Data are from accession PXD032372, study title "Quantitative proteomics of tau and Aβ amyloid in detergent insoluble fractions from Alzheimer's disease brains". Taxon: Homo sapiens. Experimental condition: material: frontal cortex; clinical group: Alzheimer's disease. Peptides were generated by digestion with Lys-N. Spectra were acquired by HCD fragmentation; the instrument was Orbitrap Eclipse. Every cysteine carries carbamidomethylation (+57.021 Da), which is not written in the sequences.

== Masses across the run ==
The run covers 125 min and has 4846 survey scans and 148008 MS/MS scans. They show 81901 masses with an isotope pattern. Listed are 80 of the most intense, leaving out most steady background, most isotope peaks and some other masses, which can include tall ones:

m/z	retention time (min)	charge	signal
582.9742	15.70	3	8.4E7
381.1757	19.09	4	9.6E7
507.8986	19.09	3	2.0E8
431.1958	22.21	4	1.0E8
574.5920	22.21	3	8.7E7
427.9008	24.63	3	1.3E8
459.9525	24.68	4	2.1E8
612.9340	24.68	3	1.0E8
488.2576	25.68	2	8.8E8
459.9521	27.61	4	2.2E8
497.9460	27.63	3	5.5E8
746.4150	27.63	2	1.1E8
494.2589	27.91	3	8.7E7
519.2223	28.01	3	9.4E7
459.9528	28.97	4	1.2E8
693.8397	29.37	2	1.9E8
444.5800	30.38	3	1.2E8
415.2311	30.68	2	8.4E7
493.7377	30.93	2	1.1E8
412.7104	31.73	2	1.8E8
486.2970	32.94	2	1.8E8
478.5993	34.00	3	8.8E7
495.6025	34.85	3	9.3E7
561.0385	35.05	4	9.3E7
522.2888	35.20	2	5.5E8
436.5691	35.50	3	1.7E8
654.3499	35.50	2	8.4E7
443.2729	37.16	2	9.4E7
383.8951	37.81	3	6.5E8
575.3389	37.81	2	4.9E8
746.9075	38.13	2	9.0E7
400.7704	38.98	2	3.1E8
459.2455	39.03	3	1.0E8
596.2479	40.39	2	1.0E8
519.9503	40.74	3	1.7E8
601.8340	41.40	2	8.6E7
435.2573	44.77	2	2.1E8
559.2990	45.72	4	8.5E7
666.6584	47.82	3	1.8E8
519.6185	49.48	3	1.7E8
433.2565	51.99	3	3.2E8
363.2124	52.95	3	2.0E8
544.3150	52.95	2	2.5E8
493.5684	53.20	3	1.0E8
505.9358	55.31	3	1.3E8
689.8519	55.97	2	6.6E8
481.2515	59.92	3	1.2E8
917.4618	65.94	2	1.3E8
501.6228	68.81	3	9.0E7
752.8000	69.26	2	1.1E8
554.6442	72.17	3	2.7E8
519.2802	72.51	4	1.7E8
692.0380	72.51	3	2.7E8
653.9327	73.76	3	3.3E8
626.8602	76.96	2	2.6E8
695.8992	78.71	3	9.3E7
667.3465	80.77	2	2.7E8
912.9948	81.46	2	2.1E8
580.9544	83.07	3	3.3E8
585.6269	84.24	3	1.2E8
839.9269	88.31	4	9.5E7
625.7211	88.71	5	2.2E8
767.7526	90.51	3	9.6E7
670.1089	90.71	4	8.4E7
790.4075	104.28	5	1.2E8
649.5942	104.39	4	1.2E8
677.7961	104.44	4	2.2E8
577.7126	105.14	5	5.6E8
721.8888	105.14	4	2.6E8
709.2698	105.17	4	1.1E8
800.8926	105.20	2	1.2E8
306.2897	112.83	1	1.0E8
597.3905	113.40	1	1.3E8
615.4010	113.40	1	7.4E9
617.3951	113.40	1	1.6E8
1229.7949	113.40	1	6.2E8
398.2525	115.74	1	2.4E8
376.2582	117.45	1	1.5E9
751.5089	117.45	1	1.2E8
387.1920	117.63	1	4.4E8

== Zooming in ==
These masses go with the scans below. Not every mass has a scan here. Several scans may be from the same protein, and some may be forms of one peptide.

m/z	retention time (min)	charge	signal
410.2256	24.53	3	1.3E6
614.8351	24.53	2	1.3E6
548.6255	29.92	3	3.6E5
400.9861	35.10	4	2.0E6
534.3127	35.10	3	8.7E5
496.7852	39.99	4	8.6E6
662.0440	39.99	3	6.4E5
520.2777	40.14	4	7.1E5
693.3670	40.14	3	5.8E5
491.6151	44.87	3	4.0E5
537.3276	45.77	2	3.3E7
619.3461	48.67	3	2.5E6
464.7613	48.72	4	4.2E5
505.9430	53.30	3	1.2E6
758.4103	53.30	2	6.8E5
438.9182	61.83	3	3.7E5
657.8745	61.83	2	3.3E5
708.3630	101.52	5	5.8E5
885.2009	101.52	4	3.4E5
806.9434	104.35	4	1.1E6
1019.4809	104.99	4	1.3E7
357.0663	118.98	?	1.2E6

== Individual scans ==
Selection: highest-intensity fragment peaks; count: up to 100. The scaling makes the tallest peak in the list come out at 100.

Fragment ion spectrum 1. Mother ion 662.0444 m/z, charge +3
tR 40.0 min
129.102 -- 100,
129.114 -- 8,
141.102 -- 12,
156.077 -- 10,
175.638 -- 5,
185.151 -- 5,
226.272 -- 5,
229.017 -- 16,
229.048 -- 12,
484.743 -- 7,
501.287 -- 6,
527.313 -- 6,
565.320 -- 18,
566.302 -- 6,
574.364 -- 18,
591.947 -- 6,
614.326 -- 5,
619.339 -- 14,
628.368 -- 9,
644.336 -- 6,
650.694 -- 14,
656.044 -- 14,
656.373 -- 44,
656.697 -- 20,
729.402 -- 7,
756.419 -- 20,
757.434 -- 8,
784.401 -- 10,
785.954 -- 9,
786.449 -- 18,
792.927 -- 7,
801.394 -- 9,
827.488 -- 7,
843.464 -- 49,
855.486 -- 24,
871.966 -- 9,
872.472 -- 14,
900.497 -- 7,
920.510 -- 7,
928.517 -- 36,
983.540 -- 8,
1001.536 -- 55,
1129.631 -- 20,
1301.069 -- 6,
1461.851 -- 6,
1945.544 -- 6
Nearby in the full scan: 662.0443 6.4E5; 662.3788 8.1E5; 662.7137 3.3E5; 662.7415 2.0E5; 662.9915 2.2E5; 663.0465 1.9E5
Proposed peptide: KGIDLTQVKGTGPDGRITK
Conf.: 0.99
Source protein: Dihydrolipoyllysine-residue acetyltransferase component of pyruvate dehydrogenase complex, mitochondrial (DLAT, P10515)
Fragment assignments: y(5)+ = 574.364 | y(7)+ = 786.449 | y(8)+ = 843.464 | y(10)+ = 1001.536 | y(11)+ = 1129.631 | y(11)++ = 565.320 | y(14)++ = 729.402 | y(15)++ = 785.954 | y(18)++ = 928.517 | b(5)+ = 527.313 | b(6)+ = 628.368 | b(7)+ = 756.419 | b(8)+ = 855.486 | y(1)-H2O+ = 129.102 | y(10)-H2O+ = 983.540 | b(3)-H2O++ = 141.102 | precursor-H2O+++ = 656.044 | precursor-NH3+++ = 656.373 | imm. R = 129.114

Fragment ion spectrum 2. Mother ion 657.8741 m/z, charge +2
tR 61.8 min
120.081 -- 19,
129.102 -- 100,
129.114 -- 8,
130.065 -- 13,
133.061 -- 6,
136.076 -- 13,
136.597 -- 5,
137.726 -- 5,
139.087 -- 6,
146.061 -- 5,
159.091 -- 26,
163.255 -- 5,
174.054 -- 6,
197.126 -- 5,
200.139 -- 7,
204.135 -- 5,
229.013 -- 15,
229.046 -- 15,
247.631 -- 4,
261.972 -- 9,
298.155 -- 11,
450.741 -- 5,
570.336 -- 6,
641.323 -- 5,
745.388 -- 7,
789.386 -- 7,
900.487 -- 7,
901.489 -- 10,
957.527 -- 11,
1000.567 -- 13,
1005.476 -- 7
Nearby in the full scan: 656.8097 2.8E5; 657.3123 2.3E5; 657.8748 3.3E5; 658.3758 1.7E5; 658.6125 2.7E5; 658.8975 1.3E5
Proposed peptide: KWVGVILDEAKG
Conf.: 0.90
Source protein: Dynactin subunit 1 (DCTN1, Q14203)
Fragment assignments: y(2)+ = 204.135 | y(9)+ = 901.489 | y(10)+ = 1000.567 | b(5)+ = 570.336 | b(2)-NH3+ = 298.155 | imm. W = 159.091

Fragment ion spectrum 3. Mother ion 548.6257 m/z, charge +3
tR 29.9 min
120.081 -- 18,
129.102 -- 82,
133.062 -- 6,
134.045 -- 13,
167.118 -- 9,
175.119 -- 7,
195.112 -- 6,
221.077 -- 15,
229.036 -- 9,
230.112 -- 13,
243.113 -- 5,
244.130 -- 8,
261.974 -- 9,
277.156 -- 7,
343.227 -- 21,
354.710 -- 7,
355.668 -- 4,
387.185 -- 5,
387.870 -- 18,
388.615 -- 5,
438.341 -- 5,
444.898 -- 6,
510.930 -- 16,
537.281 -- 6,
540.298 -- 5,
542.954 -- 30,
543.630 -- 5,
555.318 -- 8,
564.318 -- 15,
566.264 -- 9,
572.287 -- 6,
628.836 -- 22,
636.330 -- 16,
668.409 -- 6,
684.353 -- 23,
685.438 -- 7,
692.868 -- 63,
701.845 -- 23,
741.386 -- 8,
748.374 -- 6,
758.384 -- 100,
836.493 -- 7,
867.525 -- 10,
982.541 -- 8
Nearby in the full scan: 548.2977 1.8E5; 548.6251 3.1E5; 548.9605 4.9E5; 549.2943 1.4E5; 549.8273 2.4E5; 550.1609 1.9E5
Proposed peptide: KMQEQQADLQRRL
Conf.: 0.99
Source protein: Dynactin subunit 1 (DCTN1, Q14203)
Fragment assignments: y(5)+ = 685.438 | y(5)++ = 343.227 | y(9)++ = 564.318 | y(10)++ = 628.836 | y(11)++ = 692.868 | y(12)++ = 758.384 | b(6)++ = 387.185 | y(5)-NH3+ = 668.409 | y(8)-NH3+ = 982.541 | y(9)-H2O++ = 555.318 | y(11)-NH3++ = 684.353 | b(2)-NH3+ = 243.113 | b(12)-NH3++ = 748.374 | precursor-NH3+++ = 542.954

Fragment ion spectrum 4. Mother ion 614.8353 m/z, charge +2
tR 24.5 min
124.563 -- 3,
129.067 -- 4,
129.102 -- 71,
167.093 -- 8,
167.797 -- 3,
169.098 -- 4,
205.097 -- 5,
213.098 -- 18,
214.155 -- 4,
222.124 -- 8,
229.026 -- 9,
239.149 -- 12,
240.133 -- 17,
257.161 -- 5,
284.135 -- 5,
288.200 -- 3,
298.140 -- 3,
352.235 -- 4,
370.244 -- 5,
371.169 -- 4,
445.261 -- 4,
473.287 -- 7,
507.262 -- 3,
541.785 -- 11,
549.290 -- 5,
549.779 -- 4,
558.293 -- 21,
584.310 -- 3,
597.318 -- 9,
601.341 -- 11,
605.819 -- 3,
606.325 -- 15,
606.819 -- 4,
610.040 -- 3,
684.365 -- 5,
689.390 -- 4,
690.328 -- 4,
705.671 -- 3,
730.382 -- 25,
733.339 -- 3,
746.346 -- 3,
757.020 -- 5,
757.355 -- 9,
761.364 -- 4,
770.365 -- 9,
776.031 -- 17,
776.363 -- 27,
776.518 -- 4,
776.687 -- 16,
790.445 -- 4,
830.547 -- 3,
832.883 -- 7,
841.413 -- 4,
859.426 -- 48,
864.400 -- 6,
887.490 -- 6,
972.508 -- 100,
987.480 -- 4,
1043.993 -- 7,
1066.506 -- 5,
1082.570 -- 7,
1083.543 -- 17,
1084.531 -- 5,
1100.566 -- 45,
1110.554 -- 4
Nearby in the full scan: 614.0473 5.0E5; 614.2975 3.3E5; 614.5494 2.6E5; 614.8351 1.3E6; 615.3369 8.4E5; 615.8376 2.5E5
Proposed peptide: KQLEEQNARL
Conf.: 0.99
Source protein: Dynactin subunit 1 (DCTN1, Q14203)
Fragment assignments: y(2)+ = 288.200 | y(4)+ = 473.287 | y(5)+ = 601.341 | y(6)+ = 730.382 | y(7)+ = 859.426 | y(8)+ = 972.508 | y(9)+ = 1100.566 | b(2)+ = 257.161 | b(3)+ = 370.244 | b(9)++ = 549.290 | y(5)-NH3+ = 584.310 | y(7)-H2O+ = 841.413 | y(9)-H2O+ = 1082.570 | y(9)-NH3+ = 1083.543 | y(9)-H2O++ = 541.785 | b(2)-H2O+ = 239.149 | b(2)-NH3+ = 240.133 | b(3)-H2O+ = 352.235 | precursor-NH3++ = 606.325

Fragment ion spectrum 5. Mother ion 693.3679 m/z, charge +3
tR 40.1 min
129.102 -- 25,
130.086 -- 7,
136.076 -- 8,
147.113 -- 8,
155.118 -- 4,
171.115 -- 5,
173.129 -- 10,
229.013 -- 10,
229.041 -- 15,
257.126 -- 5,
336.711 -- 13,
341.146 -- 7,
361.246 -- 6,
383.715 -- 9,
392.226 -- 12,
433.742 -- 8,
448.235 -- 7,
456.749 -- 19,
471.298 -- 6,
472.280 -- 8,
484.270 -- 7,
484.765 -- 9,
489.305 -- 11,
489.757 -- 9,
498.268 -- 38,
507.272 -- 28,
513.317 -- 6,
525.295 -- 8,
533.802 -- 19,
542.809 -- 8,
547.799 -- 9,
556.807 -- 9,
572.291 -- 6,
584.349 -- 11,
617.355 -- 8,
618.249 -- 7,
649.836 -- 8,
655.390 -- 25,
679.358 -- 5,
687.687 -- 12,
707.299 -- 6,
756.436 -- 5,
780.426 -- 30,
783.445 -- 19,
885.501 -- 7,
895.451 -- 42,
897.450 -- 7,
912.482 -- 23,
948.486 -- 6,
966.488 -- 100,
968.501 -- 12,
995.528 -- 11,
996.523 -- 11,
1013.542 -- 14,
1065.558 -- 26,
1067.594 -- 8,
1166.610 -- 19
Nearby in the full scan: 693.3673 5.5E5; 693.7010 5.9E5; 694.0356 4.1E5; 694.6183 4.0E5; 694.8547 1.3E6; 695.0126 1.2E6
Proposed peptide: KRVEAAQETVADYQQTIK
Conf.: 0.99
Source protein: Dynactin subunit 1 (DCTN1, Q14203)
Fragment assignments: y(1)+ = 147.113 | y(3)+ = 361.246 | y(4)+ = 489.305 | y(5)+ = 617.355 | y(6)+ = 780.426 | y(7)+ = 895.451 | y(7)++ = 448.235 | y(8)+ = 966.488 | y(9)+ = 1065.558 | y(10)+ = 1166.610 | y(16)++ = 897.450 | b(4)+ = 513.317 | b(5)+ = 584.349 | b(6)+ = 655.390 | b(7)+ = 783.445 | b(7)++ = 392.226 | b(8)+ = 912.482 | b(8)++ = 456.749 | b(9)+ = 1013.542 | b(9)++ = 507.272 | b(10)++ = 556.807 | b(12)++ = 649.836 | y(1)-H2O+ = 129.102 | y(1)-NH3+ = 130.086 | y(4)-H2O+ = 471.298 | y(4)-NH3+ = 472.280 | y(8)-H2O+ = 948.486 | b(7)-NH3++ = 383.715 | b(9)-H2O+ = 995.528 | b(9)-NH3+ = 996.523 | b(9)-H2O++ = 498.268 | b(10)-H2O++ = 547.799 | precursor-NH3+++ = 687.687 | internal-QQ = 257.126 | imm. Y = 136.076

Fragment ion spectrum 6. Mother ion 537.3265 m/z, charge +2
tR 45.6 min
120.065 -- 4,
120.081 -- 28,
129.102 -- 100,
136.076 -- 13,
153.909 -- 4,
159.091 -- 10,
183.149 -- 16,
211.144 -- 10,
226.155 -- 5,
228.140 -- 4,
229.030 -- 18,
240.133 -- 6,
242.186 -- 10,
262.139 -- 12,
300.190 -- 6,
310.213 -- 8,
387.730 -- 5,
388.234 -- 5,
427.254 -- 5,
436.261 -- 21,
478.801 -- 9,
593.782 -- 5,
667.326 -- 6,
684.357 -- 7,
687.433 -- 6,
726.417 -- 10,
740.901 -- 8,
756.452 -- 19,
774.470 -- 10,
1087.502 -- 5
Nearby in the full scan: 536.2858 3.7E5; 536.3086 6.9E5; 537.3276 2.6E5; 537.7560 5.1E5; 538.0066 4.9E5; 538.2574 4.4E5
Proposed peptide: KGRVFVSPLA
Conf.: 0.90
Source protein: Dihydrolipoyllysine-residue acetyltransferase component of pyruvate dehydrogenase complex, mitochondrial (DLAT, P10515)
Fragment assignments: y(3)+ = 300.190 | b(6)+ = 687.433 | b(7)+ = 774.470 | b(7)++ = 387.730 | b(8)++ = 436.261 | b(7)-H2O+ = 756.452 | b(8)-H2O++ = 427.254 | imm. F = 120.081

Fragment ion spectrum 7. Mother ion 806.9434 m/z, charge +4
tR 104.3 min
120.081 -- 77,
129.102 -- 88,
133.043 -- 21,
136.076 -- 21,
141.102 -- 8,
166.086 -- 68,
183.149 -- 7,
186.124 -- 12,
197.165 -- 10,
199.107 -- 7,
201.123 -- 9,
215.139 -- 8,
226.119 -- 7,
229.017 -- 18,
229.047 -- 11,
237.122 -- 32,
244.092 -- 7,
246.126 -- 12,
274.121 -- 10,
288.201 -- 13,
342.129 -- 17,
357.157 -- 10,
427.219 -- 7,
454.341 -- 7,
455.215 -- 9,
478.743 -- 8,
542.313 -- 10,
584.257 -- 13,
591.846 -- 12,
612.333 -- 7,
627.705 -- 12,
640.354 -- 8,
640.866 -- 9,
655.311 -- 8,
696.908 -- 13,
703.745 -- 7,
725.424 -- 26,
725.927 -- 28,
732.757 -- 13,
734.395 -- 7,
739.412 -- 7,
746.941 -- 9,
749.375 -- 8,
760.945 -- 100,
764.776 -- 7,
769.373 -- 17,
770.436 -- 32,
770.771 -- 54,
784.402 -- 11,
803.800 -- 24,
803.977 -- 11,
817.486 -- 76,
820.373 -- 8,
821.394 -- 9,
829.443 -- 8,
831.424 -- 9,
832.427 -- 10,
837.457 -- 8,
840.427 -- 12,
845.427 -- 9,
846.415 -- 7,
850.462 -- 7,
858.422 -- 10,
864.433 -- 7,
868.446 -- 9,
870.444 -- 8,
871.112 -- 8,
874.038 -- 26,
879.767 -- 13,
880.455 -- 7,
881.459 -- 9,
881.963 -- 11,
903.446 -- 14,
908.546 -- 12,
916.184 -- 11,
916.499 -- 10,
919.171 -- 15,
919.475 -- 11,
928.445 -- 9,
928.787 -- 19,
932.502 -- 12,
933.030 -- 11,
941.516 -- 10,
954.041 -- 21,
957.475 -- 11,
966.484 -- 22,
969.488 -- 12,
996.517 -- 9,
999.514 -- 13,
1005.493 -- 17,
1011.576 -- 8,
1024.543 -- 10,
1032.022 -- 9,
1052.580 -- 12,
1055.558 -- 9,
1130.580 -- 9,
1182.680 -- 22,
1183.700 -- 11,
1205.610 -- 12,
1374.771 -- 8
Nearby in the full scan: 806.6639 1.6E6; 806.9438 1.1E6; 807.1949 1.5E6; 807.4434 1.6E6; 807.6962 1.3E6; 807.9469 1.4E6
Proposed peptide: KILVAEGTRDVPIGAIICITVGKPEDIEAF
Conf.: 0.99
Source protein: Dihydrolipoyllysine-residue acetyltransferase component of pyruvate dehydrogenase complex, mitochondrial (DLAT, P10515)
Fragment assignments: y(1)+ = 166.086 | y(2)+ = 237.122 | y(7)+ = 820.373 | y(9)+ = 1005.493 | y(11)+ = 1205.610 | b(4)+ = 454.341 | b(10)++ = 542.313 | b(11)+ = 1182.680 | b(11)++ = 591.846 | b(13)++ = 696.908 | b(14)++ = 725.424 | b(15)++ = 760.945 | b(16)++ = 817.486 | b(17)++ = 874.038 | b(18)++ = 954.041 | b(26)+++ = 916.184 | b(20)-NH3++ = 1052.580 | internal-PED = 342.129 | internal-PEDI = 455.215 | internal-PEDIE = 584.257 | imm. F = 120.081 | imm. C(cam) = 133.043 | b(14)++ isotope = 725.927

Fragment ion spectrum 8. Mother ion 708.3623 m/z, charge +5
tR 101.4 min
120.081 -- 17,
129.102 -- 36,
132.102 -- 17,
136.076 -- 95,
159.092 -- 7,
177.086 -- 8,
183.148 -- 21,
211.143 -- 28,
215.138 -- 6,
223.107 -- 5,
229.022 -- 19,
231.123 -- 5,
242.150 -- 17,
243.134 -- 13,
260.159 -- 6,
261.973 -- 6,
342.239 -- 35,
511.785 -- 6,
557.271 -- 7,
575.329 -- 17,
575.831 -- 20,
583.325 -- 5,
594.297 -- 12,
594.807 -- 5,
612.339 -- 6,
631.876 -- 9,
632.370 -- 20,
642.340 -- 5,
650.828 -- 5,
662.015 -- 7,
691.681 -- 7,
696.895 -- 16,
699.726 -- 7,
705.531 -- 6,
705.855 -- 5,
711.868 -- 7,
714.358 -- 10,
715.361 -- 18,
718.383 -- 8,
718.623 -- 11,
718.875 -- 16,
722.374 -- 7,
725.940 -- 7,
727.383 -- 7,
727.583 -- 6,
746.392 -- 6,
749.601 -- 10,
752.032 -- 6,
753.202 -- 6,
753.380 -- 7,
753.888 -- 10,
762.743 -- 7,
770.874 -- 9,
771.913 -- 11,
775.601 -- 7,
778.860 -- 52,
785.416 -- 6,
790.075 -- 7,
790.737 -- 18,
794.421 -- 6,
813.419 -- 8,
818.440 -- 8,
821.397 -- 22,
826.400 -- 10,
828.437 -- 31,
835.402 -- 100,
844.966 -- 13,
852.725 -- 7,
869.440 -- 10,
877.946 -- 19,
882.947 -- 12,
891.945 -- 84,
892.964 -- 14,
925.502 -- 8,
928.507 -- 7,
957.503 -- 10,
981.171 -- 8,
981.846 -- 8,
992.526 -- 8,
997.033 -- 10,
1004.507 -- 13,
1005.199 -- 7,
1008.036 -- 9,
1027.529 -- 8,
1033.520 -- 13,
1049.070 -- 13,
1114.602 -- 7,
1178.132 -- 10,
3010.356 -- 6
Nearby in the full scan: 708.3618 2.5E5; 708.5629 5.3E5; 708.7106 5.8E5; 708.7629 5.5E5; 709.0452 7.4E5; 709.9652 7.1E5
Proposed peptide: KERVDELTTDLEILKAEIEEKGSDGAASSYQL
Conf.: 0.90
Source protein: Dynactin subunit 1 (DCTN1, Q14203)
Fragment assignments: y(1)+ = 132.102 | y(2)+ = 260.159 | b(10)++ = 594.297 | b(11)++ = 650.828 | b(12)++ = 715.361 | b(13)++ = 771.913 | b(14)++ = 828.437 | b(17)++ = 992.526 | b(17)+++ = 662.015 | b(18)++ = 1049.070 | b(18)+++ = 699.726 | b(20)++ = 1178.132 | b(26)+++ = 957.503 | b(27)+++ = 981.171 | y(2)-H2O+ = 242.150 | y(2)-NH3+ = 243.134 | b(11)-NH3++ = 642.340 | imm. Y = 136.076

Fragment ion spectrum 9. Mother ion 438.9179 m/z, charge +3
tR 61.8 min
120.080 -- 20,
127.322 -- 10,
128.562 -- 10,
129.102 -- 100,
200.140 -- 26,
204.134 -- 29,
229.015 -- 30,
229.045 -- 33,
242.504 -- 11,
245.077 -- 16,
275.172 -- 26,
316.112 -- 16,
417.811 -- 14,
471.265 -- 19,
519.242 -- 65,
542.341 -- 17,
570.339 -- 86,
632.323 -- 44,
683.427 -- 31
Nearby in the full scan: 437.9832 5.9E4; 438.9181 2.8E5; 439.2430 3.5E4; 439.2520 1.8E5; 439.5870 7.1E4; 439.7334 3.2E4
Proposed peptide: KWVGVILDEAKG
Conf.: 0.99
Source protein: Dynactin subunit 1 (DCTN1, Q14203)
Fragment assignments: y(2)+ = 204.134 | y(3)+ = 275.172 | y(5)+ = 519.242 | y(6)+ = 632.323 | b(4)+ = 471.265 | b(5)+ = 570.339 | b(6)+ = 683.427 | a(5)+ = 542.341 | internal-AK = 200.140 | internal-DE = 245.077 | internal-DEA = 316.112

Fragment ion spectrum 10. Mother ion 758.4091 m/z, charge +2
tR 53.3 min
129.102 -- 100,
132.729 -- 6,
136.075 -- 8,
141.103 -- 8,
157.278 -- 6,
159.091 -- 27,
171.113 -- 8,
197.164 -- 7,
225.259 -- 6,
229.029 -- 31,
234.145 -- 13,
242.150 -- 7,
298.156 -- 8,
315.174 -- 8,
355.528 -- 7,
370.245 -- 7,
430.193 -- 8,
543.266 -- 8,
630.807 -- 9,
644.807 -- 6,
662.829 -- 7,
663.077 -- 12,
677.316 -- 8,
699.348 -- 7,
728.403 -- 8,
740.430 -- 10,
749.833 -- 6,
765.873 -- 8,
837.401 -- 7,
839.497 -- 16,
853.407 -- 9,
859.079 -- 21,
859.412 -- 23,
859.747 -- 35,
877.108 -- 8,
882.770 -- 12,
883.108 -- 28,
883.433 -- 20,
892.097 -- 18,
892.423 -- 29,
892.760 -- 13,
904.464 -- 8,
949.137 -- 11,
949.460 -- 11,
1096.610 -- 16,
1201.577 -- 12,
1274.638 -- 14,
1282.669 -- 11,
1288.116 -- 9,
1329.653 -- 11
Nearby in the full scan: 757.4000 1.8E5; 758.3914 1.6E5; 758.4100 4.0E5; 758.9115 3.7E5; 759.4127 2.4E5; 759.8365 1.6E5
Proposed peptide: KIQLEQVQEWKS
Conf.: 0.99
Source protein: Dynactin subunit 1 (DCTN1, Q14203)
Fragment assignments: y(2)+ = 234.145 | y(5)+ = 677.316 | y(7)+ = 904.464 | y(10)+ = 1274.638 | b(3)+ = 370.245 | b(6)+ = 740.430 | b(7)+ = 839.497 | b(9)+ = 1096.610 | b(10)+ = 1282.669 | imm. W = 159.091

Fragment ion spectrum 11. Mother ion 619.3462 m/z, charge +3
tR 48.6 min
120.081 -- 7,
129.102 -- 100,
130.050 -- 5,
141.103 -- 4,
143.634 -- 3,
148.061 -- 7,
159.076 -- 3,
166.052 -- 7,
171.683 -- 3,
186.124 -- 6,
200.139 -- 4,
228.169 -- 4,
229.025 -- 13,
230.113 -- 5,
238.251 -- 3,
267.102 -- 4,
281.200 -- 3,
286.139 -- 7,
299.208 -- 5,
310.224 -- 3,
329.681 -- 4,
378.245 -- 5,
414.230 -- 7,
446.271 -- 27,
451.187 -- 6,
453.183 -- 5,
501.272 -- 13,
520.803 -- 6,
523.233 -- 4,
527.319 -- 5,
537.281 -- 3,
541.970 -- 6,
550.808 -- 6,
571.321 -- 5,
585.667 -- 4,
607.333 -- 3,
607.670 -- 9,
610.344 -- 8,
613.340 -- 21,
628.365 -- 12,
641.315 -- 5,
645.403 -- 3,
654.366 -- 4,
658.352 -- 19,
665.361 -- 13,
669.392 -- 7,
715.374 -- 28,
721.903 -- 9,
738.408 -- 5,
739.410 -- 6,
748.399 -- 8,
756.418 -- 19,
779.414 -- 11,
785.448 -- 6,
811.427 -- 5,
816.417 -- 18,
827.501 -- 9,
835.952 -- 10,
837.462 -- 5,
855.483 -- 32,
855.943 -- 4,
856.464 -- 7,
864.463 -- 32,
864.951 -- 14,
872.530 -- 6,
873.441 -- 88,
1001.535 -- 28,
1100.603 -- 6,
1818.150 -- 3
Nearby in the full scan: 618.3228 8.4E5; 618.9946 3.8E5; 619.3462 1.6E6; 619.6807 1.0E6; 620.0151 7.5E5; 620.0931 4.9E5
Compared with scan 1, this peptide measures about 128.09 Da lighter. Recurring here: scan 1's b(5)+, b(6)+, b(7)+ and b(8)+. Shifted by that mass: that scan's y(5)+ to 446.271 (y(4)+ here), y(7)+ to 658.352 (y(6)+ here), y(8)+ to 715.374 (y(7)+ here), y(10)+ to 873.441 (y(9)+ here), y(11)+ to 1001.535 (y(10)+ here).
Proposed peptide: KGIDLTQVKGTGPDGRIT
Conf.: 0.99
Source protein: Dihydrolipoyllysine-residue acetyltransferase component of pyruvate dehydrogenase complex, mitochondrial (DLAT, P10515)
Fragment assignments: y(4)+ = 446.271 | y(6)+ = 658.352 | y(6)++ = 329.681 | y(7)+ = 715.374 | y(8)+ = 816.417 | y(9)+ = 873.441 | y(10)+ = 1001.535 | y(10)++ = 501.272 | y(11)+ = 1100.603 | y(11)++ = 550.808 | y(13)++ = 665.361 | y(14)++ = 721.903 | y(15)++ = 779.414 | y(16)++ = 835.952 | y(17)++ = 864.463 | b(2)+ = 186.124 | b(3)+ = 299.208 | b(4)+ = 414.230 | b(5)+ = 527.319 | b(6)+ = 628.365 | b(7)+ = 756.418 | b(8)+ = 855.483 | b(10)++ = 520.803 | y(6)-NH3+ = 641.315 | y(17)-NH3++ = 855.943 | b(3)-H2O+ = 281.200 | b(3)-H2O++ = 141.103 | b(6)-H2O+ = 610.344 | b(7)-H2O+ = 738.408 | b(7)-NH3+ = 739.410 | a(8)+ = 827.501 | precursor-H2O+++ = 613.340 | internal-GT = 159.076 | internal-VK = 228.169 | internal-TQ = 230.113 | internal-GID = 286.139

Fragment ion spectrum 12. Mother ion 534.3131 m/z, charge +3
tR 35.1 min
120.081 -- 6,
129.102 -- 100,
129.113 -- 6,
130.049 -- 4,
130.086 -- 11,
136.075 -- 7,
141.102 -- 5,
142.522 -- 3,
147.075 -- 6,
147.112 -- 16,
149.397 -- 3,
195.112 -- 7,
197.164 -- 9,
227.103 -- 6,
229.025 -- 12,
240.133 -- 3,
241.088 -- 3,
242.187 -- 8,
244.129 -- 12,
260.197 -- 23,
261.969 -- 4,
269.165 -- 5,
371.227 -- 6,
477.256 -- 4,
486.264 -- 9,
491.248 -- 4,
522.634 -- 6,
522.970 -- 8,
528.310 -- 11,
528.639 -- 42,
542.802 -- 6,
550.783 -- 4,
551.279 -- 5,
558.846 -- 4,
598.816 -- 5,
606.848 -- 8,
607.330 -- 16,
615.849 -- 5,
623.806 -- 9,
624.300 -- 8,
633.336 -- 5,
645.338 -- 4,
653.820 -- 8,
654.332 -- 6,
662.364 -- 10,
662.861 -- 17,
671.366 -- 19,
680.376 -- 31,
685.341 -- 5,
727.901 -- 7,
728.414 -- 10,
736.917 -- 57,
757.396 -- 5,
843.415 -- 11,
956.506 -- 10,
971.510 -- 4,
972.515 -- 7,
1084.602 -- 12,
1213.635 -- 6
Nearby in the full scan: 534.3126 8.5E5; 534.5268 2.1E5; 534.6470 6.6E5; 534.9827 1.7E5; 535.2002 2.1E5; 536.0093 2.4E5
Proposed peptide: KLEDRETVIKELK
Conf.: 0.99
Source protein: Dynactin subunit 1 (DCTN1, Q14203)
Fragment assignments: y(1)+ = 147.112 | y(2)+ = 260.197 | y(10)++ = 615.849 | y(11)++ = 680.376 | y(12)++ = 736.917 | b(2)+ = 242.187 | b(3)+ = 371.227 | b(8)+ = 971.510 | b(9)+ = 1084.602 | b(9)++ = 542.802 | b(10)++ = 606.848 | b(11)++ = 671.366 | b(12)++ = 727.901 | y(1)-H2O+ = 129.102 | y(1)-NH3+ = 130.086 | y(12)-NH3++ = 728.414 | b(8)-H2O++ = 477.256 | b(11)-H2O++ = 662.364 | b(11)-NH3++ = 662.861 | precursor-H2O+++ = 528.310 | precursor-NH3+++ = 528.639 | internal-RETV = 486.264 | imm. R = 129.113

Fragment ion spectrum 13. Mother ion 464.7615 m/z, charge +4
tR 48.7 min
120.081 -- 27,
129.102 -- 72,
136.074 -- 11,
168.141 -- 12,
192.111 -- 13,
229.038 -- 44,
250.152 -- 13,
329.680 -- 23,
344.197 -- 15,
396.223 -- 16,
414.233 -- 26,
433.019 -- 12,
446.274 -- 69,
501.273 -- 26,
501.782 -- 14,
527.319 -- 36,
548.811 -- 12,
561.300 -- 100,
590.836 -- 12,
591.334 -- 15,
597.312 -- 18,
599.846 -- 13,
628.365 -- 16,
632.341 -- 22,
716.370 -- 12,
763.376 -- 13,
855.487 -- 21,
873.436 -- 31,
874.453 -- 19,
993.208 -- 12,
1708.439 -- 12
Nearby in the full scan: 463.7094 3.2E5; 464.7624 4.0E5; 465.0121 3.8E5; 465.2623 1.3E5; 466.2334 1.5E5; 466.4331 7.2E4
Same neutral mass as scan 11, in a different charge state and at about the same time. Recurring here: scan 11's b(4)+, b(5)+, b(6)+, b(8)+, y(4)+, y(6)++, y(9)+ and y(10)++.
Proposed peptide: KGIDLTQVKGTGPDGRIT
Conf.: 0.90
Source protein: Dihydrolipoyllysine-residue acetyltransferase component of pyruvate dehydrogenase complex, mitochondrial (DLAT, P10515)
Fragment assignments: y(4)+ = 446.274 | y(5)+ = 561.300 | y(6)++ = 329.680 | y(9)+ = 873.436 | y(10)++ = 501.273 | b(4)+ = 414.233 | b(5)+ = 527.319 | b(6)+ = 628.365 | b(8)+ = 855.487 | b(12)++ = 599.846 | b(4)-H2O+ = 396.223 | b(12)-H2O++ = 590.836 | b(12)-NH3++ = 591.334

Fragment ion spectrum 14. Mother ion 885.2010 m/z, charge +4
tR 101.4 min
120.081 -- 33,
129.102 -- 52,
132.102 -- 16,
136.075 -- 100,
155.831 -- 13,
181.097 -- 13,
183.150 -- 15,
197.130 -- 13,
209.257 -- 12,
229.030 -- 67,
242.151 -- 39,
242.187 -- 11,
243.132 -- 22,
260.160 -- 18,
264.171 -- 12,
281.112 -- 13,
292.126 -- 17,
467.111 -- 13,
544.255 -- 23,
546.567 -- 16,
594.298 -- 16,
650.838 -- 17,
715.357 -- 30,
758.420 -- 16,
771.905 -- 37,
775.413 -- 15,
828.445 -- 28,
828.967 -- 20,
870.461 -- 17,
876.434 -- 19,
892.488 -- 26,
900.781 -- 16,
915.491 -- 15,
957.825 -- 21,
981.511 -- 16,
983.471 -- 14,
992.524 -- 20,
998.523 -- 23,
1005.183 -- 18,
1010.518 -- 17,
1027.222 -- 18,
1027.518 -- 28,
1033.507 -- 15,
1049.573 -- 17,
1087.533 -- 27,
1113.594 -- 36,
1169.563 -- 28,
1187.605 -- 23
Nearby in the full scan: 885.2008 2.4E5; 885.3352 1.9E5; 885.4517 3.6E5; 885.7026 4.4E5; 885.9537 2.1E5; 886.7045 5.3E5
Same neutral mass as scan 8, in a different charge state and at about the same time. Shared peaks include scan 8's b(10)++, b(11)++, b(12)++, b(13)++, b(14)++, b(17)++, y(1)+ and y(2)+.
Proposed peptide: KERVDELTTDLEILKAEIEEKGSDGAASSYQL
Conf.: 0.90
Source protein: Dynactin subunit 1 (DCTN1, Q14203)
Fragment assignments: y(1)+ = 132.102 | y(2)+ = 260.160 | b(7)+ = 870.461 | b(10)+ = 1187.605 | b(10)++ = 594.298 | b(11)++ = 650.838 | b(12)++ = 715.357 | b(13)++ = 771.905 | b(14)++ = 828.445 | b(15)++ = 892.488 | b(17)++ = 992.524 | b(19)++ = 1113.594 | y(2)-H2O+ = 242.151 | y(2)-NH3+ = 243.132 | b(10)-H2O+ = 1169.563 | imm. Y = 136.075

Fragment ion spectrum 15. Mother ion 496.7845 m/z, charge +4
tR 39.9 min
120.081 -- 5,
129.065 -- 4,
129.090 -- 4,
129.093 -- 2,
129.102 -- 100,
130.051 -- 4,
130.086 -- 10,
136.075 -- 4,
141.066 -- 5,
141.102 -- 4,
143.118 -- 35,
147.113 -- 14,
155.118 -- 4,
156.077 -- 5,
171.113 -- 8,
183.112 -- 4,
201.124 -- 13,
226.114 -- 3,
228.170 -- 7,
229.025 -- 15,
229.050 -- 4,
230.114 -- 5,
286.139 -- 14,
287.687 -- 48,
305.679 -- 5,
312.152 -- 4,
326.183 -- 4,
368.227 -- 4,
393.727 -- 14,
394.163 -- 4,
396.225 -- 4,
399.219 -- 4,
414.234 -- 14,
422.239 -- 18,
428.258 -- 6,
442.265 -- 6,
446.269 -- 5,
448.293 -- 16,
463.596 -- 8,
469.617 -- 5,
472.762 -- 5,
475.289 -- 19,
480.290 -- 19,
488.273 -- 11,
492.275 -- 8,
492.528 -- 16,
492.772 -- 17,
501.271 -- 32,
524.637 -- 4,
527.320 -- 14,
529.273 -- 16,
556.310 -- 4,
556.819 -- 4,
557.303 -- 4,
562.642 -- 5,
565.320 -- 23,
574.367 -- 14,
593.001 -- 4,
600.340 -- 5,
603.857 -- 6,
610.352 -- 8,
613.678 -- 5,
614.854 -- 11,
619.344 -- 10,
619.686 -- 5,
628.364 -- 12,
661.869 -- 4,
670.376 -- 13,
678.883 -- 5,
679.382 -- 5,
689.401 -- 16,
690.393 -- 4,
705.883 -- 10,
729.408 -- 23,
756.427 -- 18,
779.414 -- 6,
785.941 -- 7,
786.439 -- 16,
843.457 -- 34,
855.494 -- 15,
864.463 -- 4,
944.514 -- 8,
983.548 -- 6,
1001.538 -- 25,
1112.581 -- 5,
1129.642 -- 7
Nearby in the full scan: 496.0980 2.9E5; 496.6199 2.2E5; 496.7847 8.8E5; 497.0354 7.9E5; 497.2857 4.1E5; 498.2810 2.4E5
Same neutral mass as scan 1, at another charge and at about the same time. Recurring here: that scan's b(8)+, y(5)+, y(7)+, y(10)+, y(11)+, y(11)++, y(14)++ and y(15)++.
Proposed peptide: KGIDLTQVKGTGPDGRITK
Conf.: 0.99
Source protein: Dihydrolipoyllysine-residue acetyltransferase component of pyruvate dehydrogenase complex, mitochondrial (DLAT, P10515)
Fragment assignments: y(1)+ = 147.113 | y(5)+ = 574.367 | y(5)++ = 287.687 | y(6)+ = 689.401 | y(7)+ = 786.439 | y(7)++ = 393.727 | y(8)++ = 422.239 | y(9)+ = 944.514 | y(9)++ = 472.762 | y(10)+ = 1001.538 | y(10)++ = 501.271 | y(11)+ = 1129.642 | y(11)++ = 565.320 | y(12)++ = 614.854 | y(13)++ = 678.883 | y(14)++ = 729.408 | y(15)++ = 785.941 | y(16)+++ = 562.642 | y(17)+++ = 600.340 | y(18)+++ = 619.344 | b(4)+ = 414.234 | b(5)+ = 527.320 | b(6)+ = 628.364 | b(7)+ = 756.427 | b(8)+ = 855.494 | b(14)++ = 705.883 | y(1)-H2O+ = 129.102 | y(1)-NH3+ = 130.086 | y(11)-H2O++ = 556.310 | y(13)-NH3++ = 670.376 | b(3)-H2O++ = 141.102 | b(4)-H2O+ = 396.225 | b(6)-H2O+ = 610.352 | b(6)-H2O++ = 305.679 | precursor-NH3++++ = 492.528 | internal-GI-CO = 143.118 | internal-GI = 171.113 | internal-VK = 228.170 | internal-TQ = 230.114 | internal-GID = 286.139 | internal-GRIT = 428.258 | internal-LTQV = 442.265 | y(13)++ isotope = 679.382

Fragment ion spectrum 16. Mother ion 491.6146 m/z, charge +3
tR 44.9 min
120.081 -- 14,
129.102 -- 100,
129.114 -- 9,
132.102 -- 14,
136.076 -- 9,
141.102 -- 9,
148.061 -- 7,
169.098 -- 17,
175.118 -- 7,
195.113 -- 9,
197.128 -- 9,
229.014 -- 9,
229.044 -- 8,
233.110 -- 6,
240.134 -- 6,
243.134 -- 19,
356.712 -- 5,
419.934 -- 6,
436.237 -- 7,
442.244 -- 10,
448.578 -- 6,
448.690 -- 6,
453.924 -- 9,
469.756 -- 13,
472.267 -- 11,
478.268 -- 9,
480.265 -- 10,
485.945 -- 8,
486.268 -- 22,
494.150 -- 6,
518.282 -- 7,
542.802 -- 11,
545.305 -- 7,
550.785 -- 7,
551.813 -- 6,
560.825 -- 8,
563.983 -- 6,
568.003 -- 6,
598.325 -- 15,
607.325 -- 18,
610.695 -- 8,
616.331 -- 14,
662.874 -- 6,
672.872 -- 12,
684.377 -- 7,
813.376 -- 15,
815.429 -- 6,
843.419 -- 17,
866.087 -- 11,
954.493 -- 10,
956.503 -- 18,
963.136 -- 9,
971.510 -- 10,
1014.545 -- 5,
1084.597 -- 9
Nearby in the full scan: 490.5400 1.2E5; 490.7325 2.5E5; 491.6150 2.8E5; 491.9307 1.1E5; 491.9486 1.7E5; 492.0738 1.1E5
Compared with scan 12, the neutral mass is about 128.10 Da lighter. Recurring here: that scan's b(8)+, b(9)+ and b(9)++. Moved by the same mass, divided by the ion's charge: scan 12's y(2)+ to 132.102 (y(1)+ here), y(10)++ to 551.813 (y(9)++ here), y(11)++ to 616.331 (y(10)++ here), y(12)++ to 672.872 (y(11)++ here).
Proposed peptide: KLEDRETVIKEL
Conf.: 0.99
Source protein: Dynactin subunit 1 (DCTN1, Q14203)
Fragment assignments: y(1)+ = 132.102 | y(9)++ = 551.813 | y(10)++ = 616.331 | y(11)++ = 672.872 | b(8)+ = 971.510 | b(8)++ = 486.268 | b(9)+ = 1084.597 | b(9)++ = 542.802 | y(2)-H2O+ = 243.134 | y(10)-H2O++ = 607.325 | b(8)-NH3+ = 954.493 | precursor-NH3+++ = 485.945 | imm. R = 129.114

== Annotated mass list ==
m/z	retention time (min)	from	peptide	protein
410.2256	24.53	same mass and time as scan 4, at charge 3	KQLEEQNARL	DCTN1
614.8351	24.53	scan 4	KQLEEQNARL	DCTN1
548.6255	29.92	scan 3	KMQEQQADLQRRL	DCTN1
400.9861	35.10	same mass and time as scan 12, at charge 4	KLEDRETVIKELK	DCTN1
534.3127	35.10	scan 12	KLEDRETVIKELK	DCTN1
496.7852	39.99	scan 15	KGIDLTQVKGTGPDGRITK	DLAT
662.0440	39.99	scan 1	KGIDLTQVKGTGPDGRITK	DLAT
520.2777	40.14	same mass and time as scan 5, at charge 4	KRVEAAQETVADYQQTIK	DCTN1
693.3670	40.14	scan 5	KRVEAAQETVADYQQTIK	DCTN1
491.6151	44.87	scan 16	KLEDRETVIKEL	DCTN1
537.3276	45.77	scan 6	KGRVFVSPLA	DLAT
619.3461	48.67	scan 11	KGIDLTQVKGTGPDGRIT	DLAT
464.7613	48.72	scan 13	KGIDLTQVKGTGPDGRIT	DLAT
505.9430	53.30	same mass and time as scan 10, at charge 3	KIQLEQVQEWKS	DCTN1
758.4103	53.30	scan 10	KIQLEQVQEWKS	DCTN1
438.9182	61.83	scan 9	KWVGVILDEAKG	DCTN1
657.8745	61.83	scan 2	KWVGVILDEAKG	DCTN1
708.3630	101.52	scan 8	KERVDELTTDLEILKAEIEEKGSDGAASSYQL	DCTN1
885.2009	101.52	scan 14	KERVDELTTDLEILKAEIEEKGSDGAASSYQL	DCTN1
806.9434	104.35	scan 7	KILVAEGTRDVPIGAIICITVGKPEDIEAF	DLAT
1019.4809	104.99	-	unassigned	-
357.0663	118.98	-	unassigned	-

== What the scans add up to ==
- Scans 1, 6, 7, 11, 13 and 15: 4 peptides of Dihydrolipoyllysine-residue acetyltransferase component of pyruvate dehydrogenase complex, mitochondrial (DLAT, P10515). These scans cover residues 147-176, 352-361 and 368-386 of its 647 residues.
- Scans 2, 3, 4, 5, 8, 9, 10, 12, 14 and 16: 8 peptides of Dynactin subunit 1 (DCTN1, Q14203). These scans cover residues 56-67, 252-276, 329-370, 501-518 and 944-956 of its 1278 residues.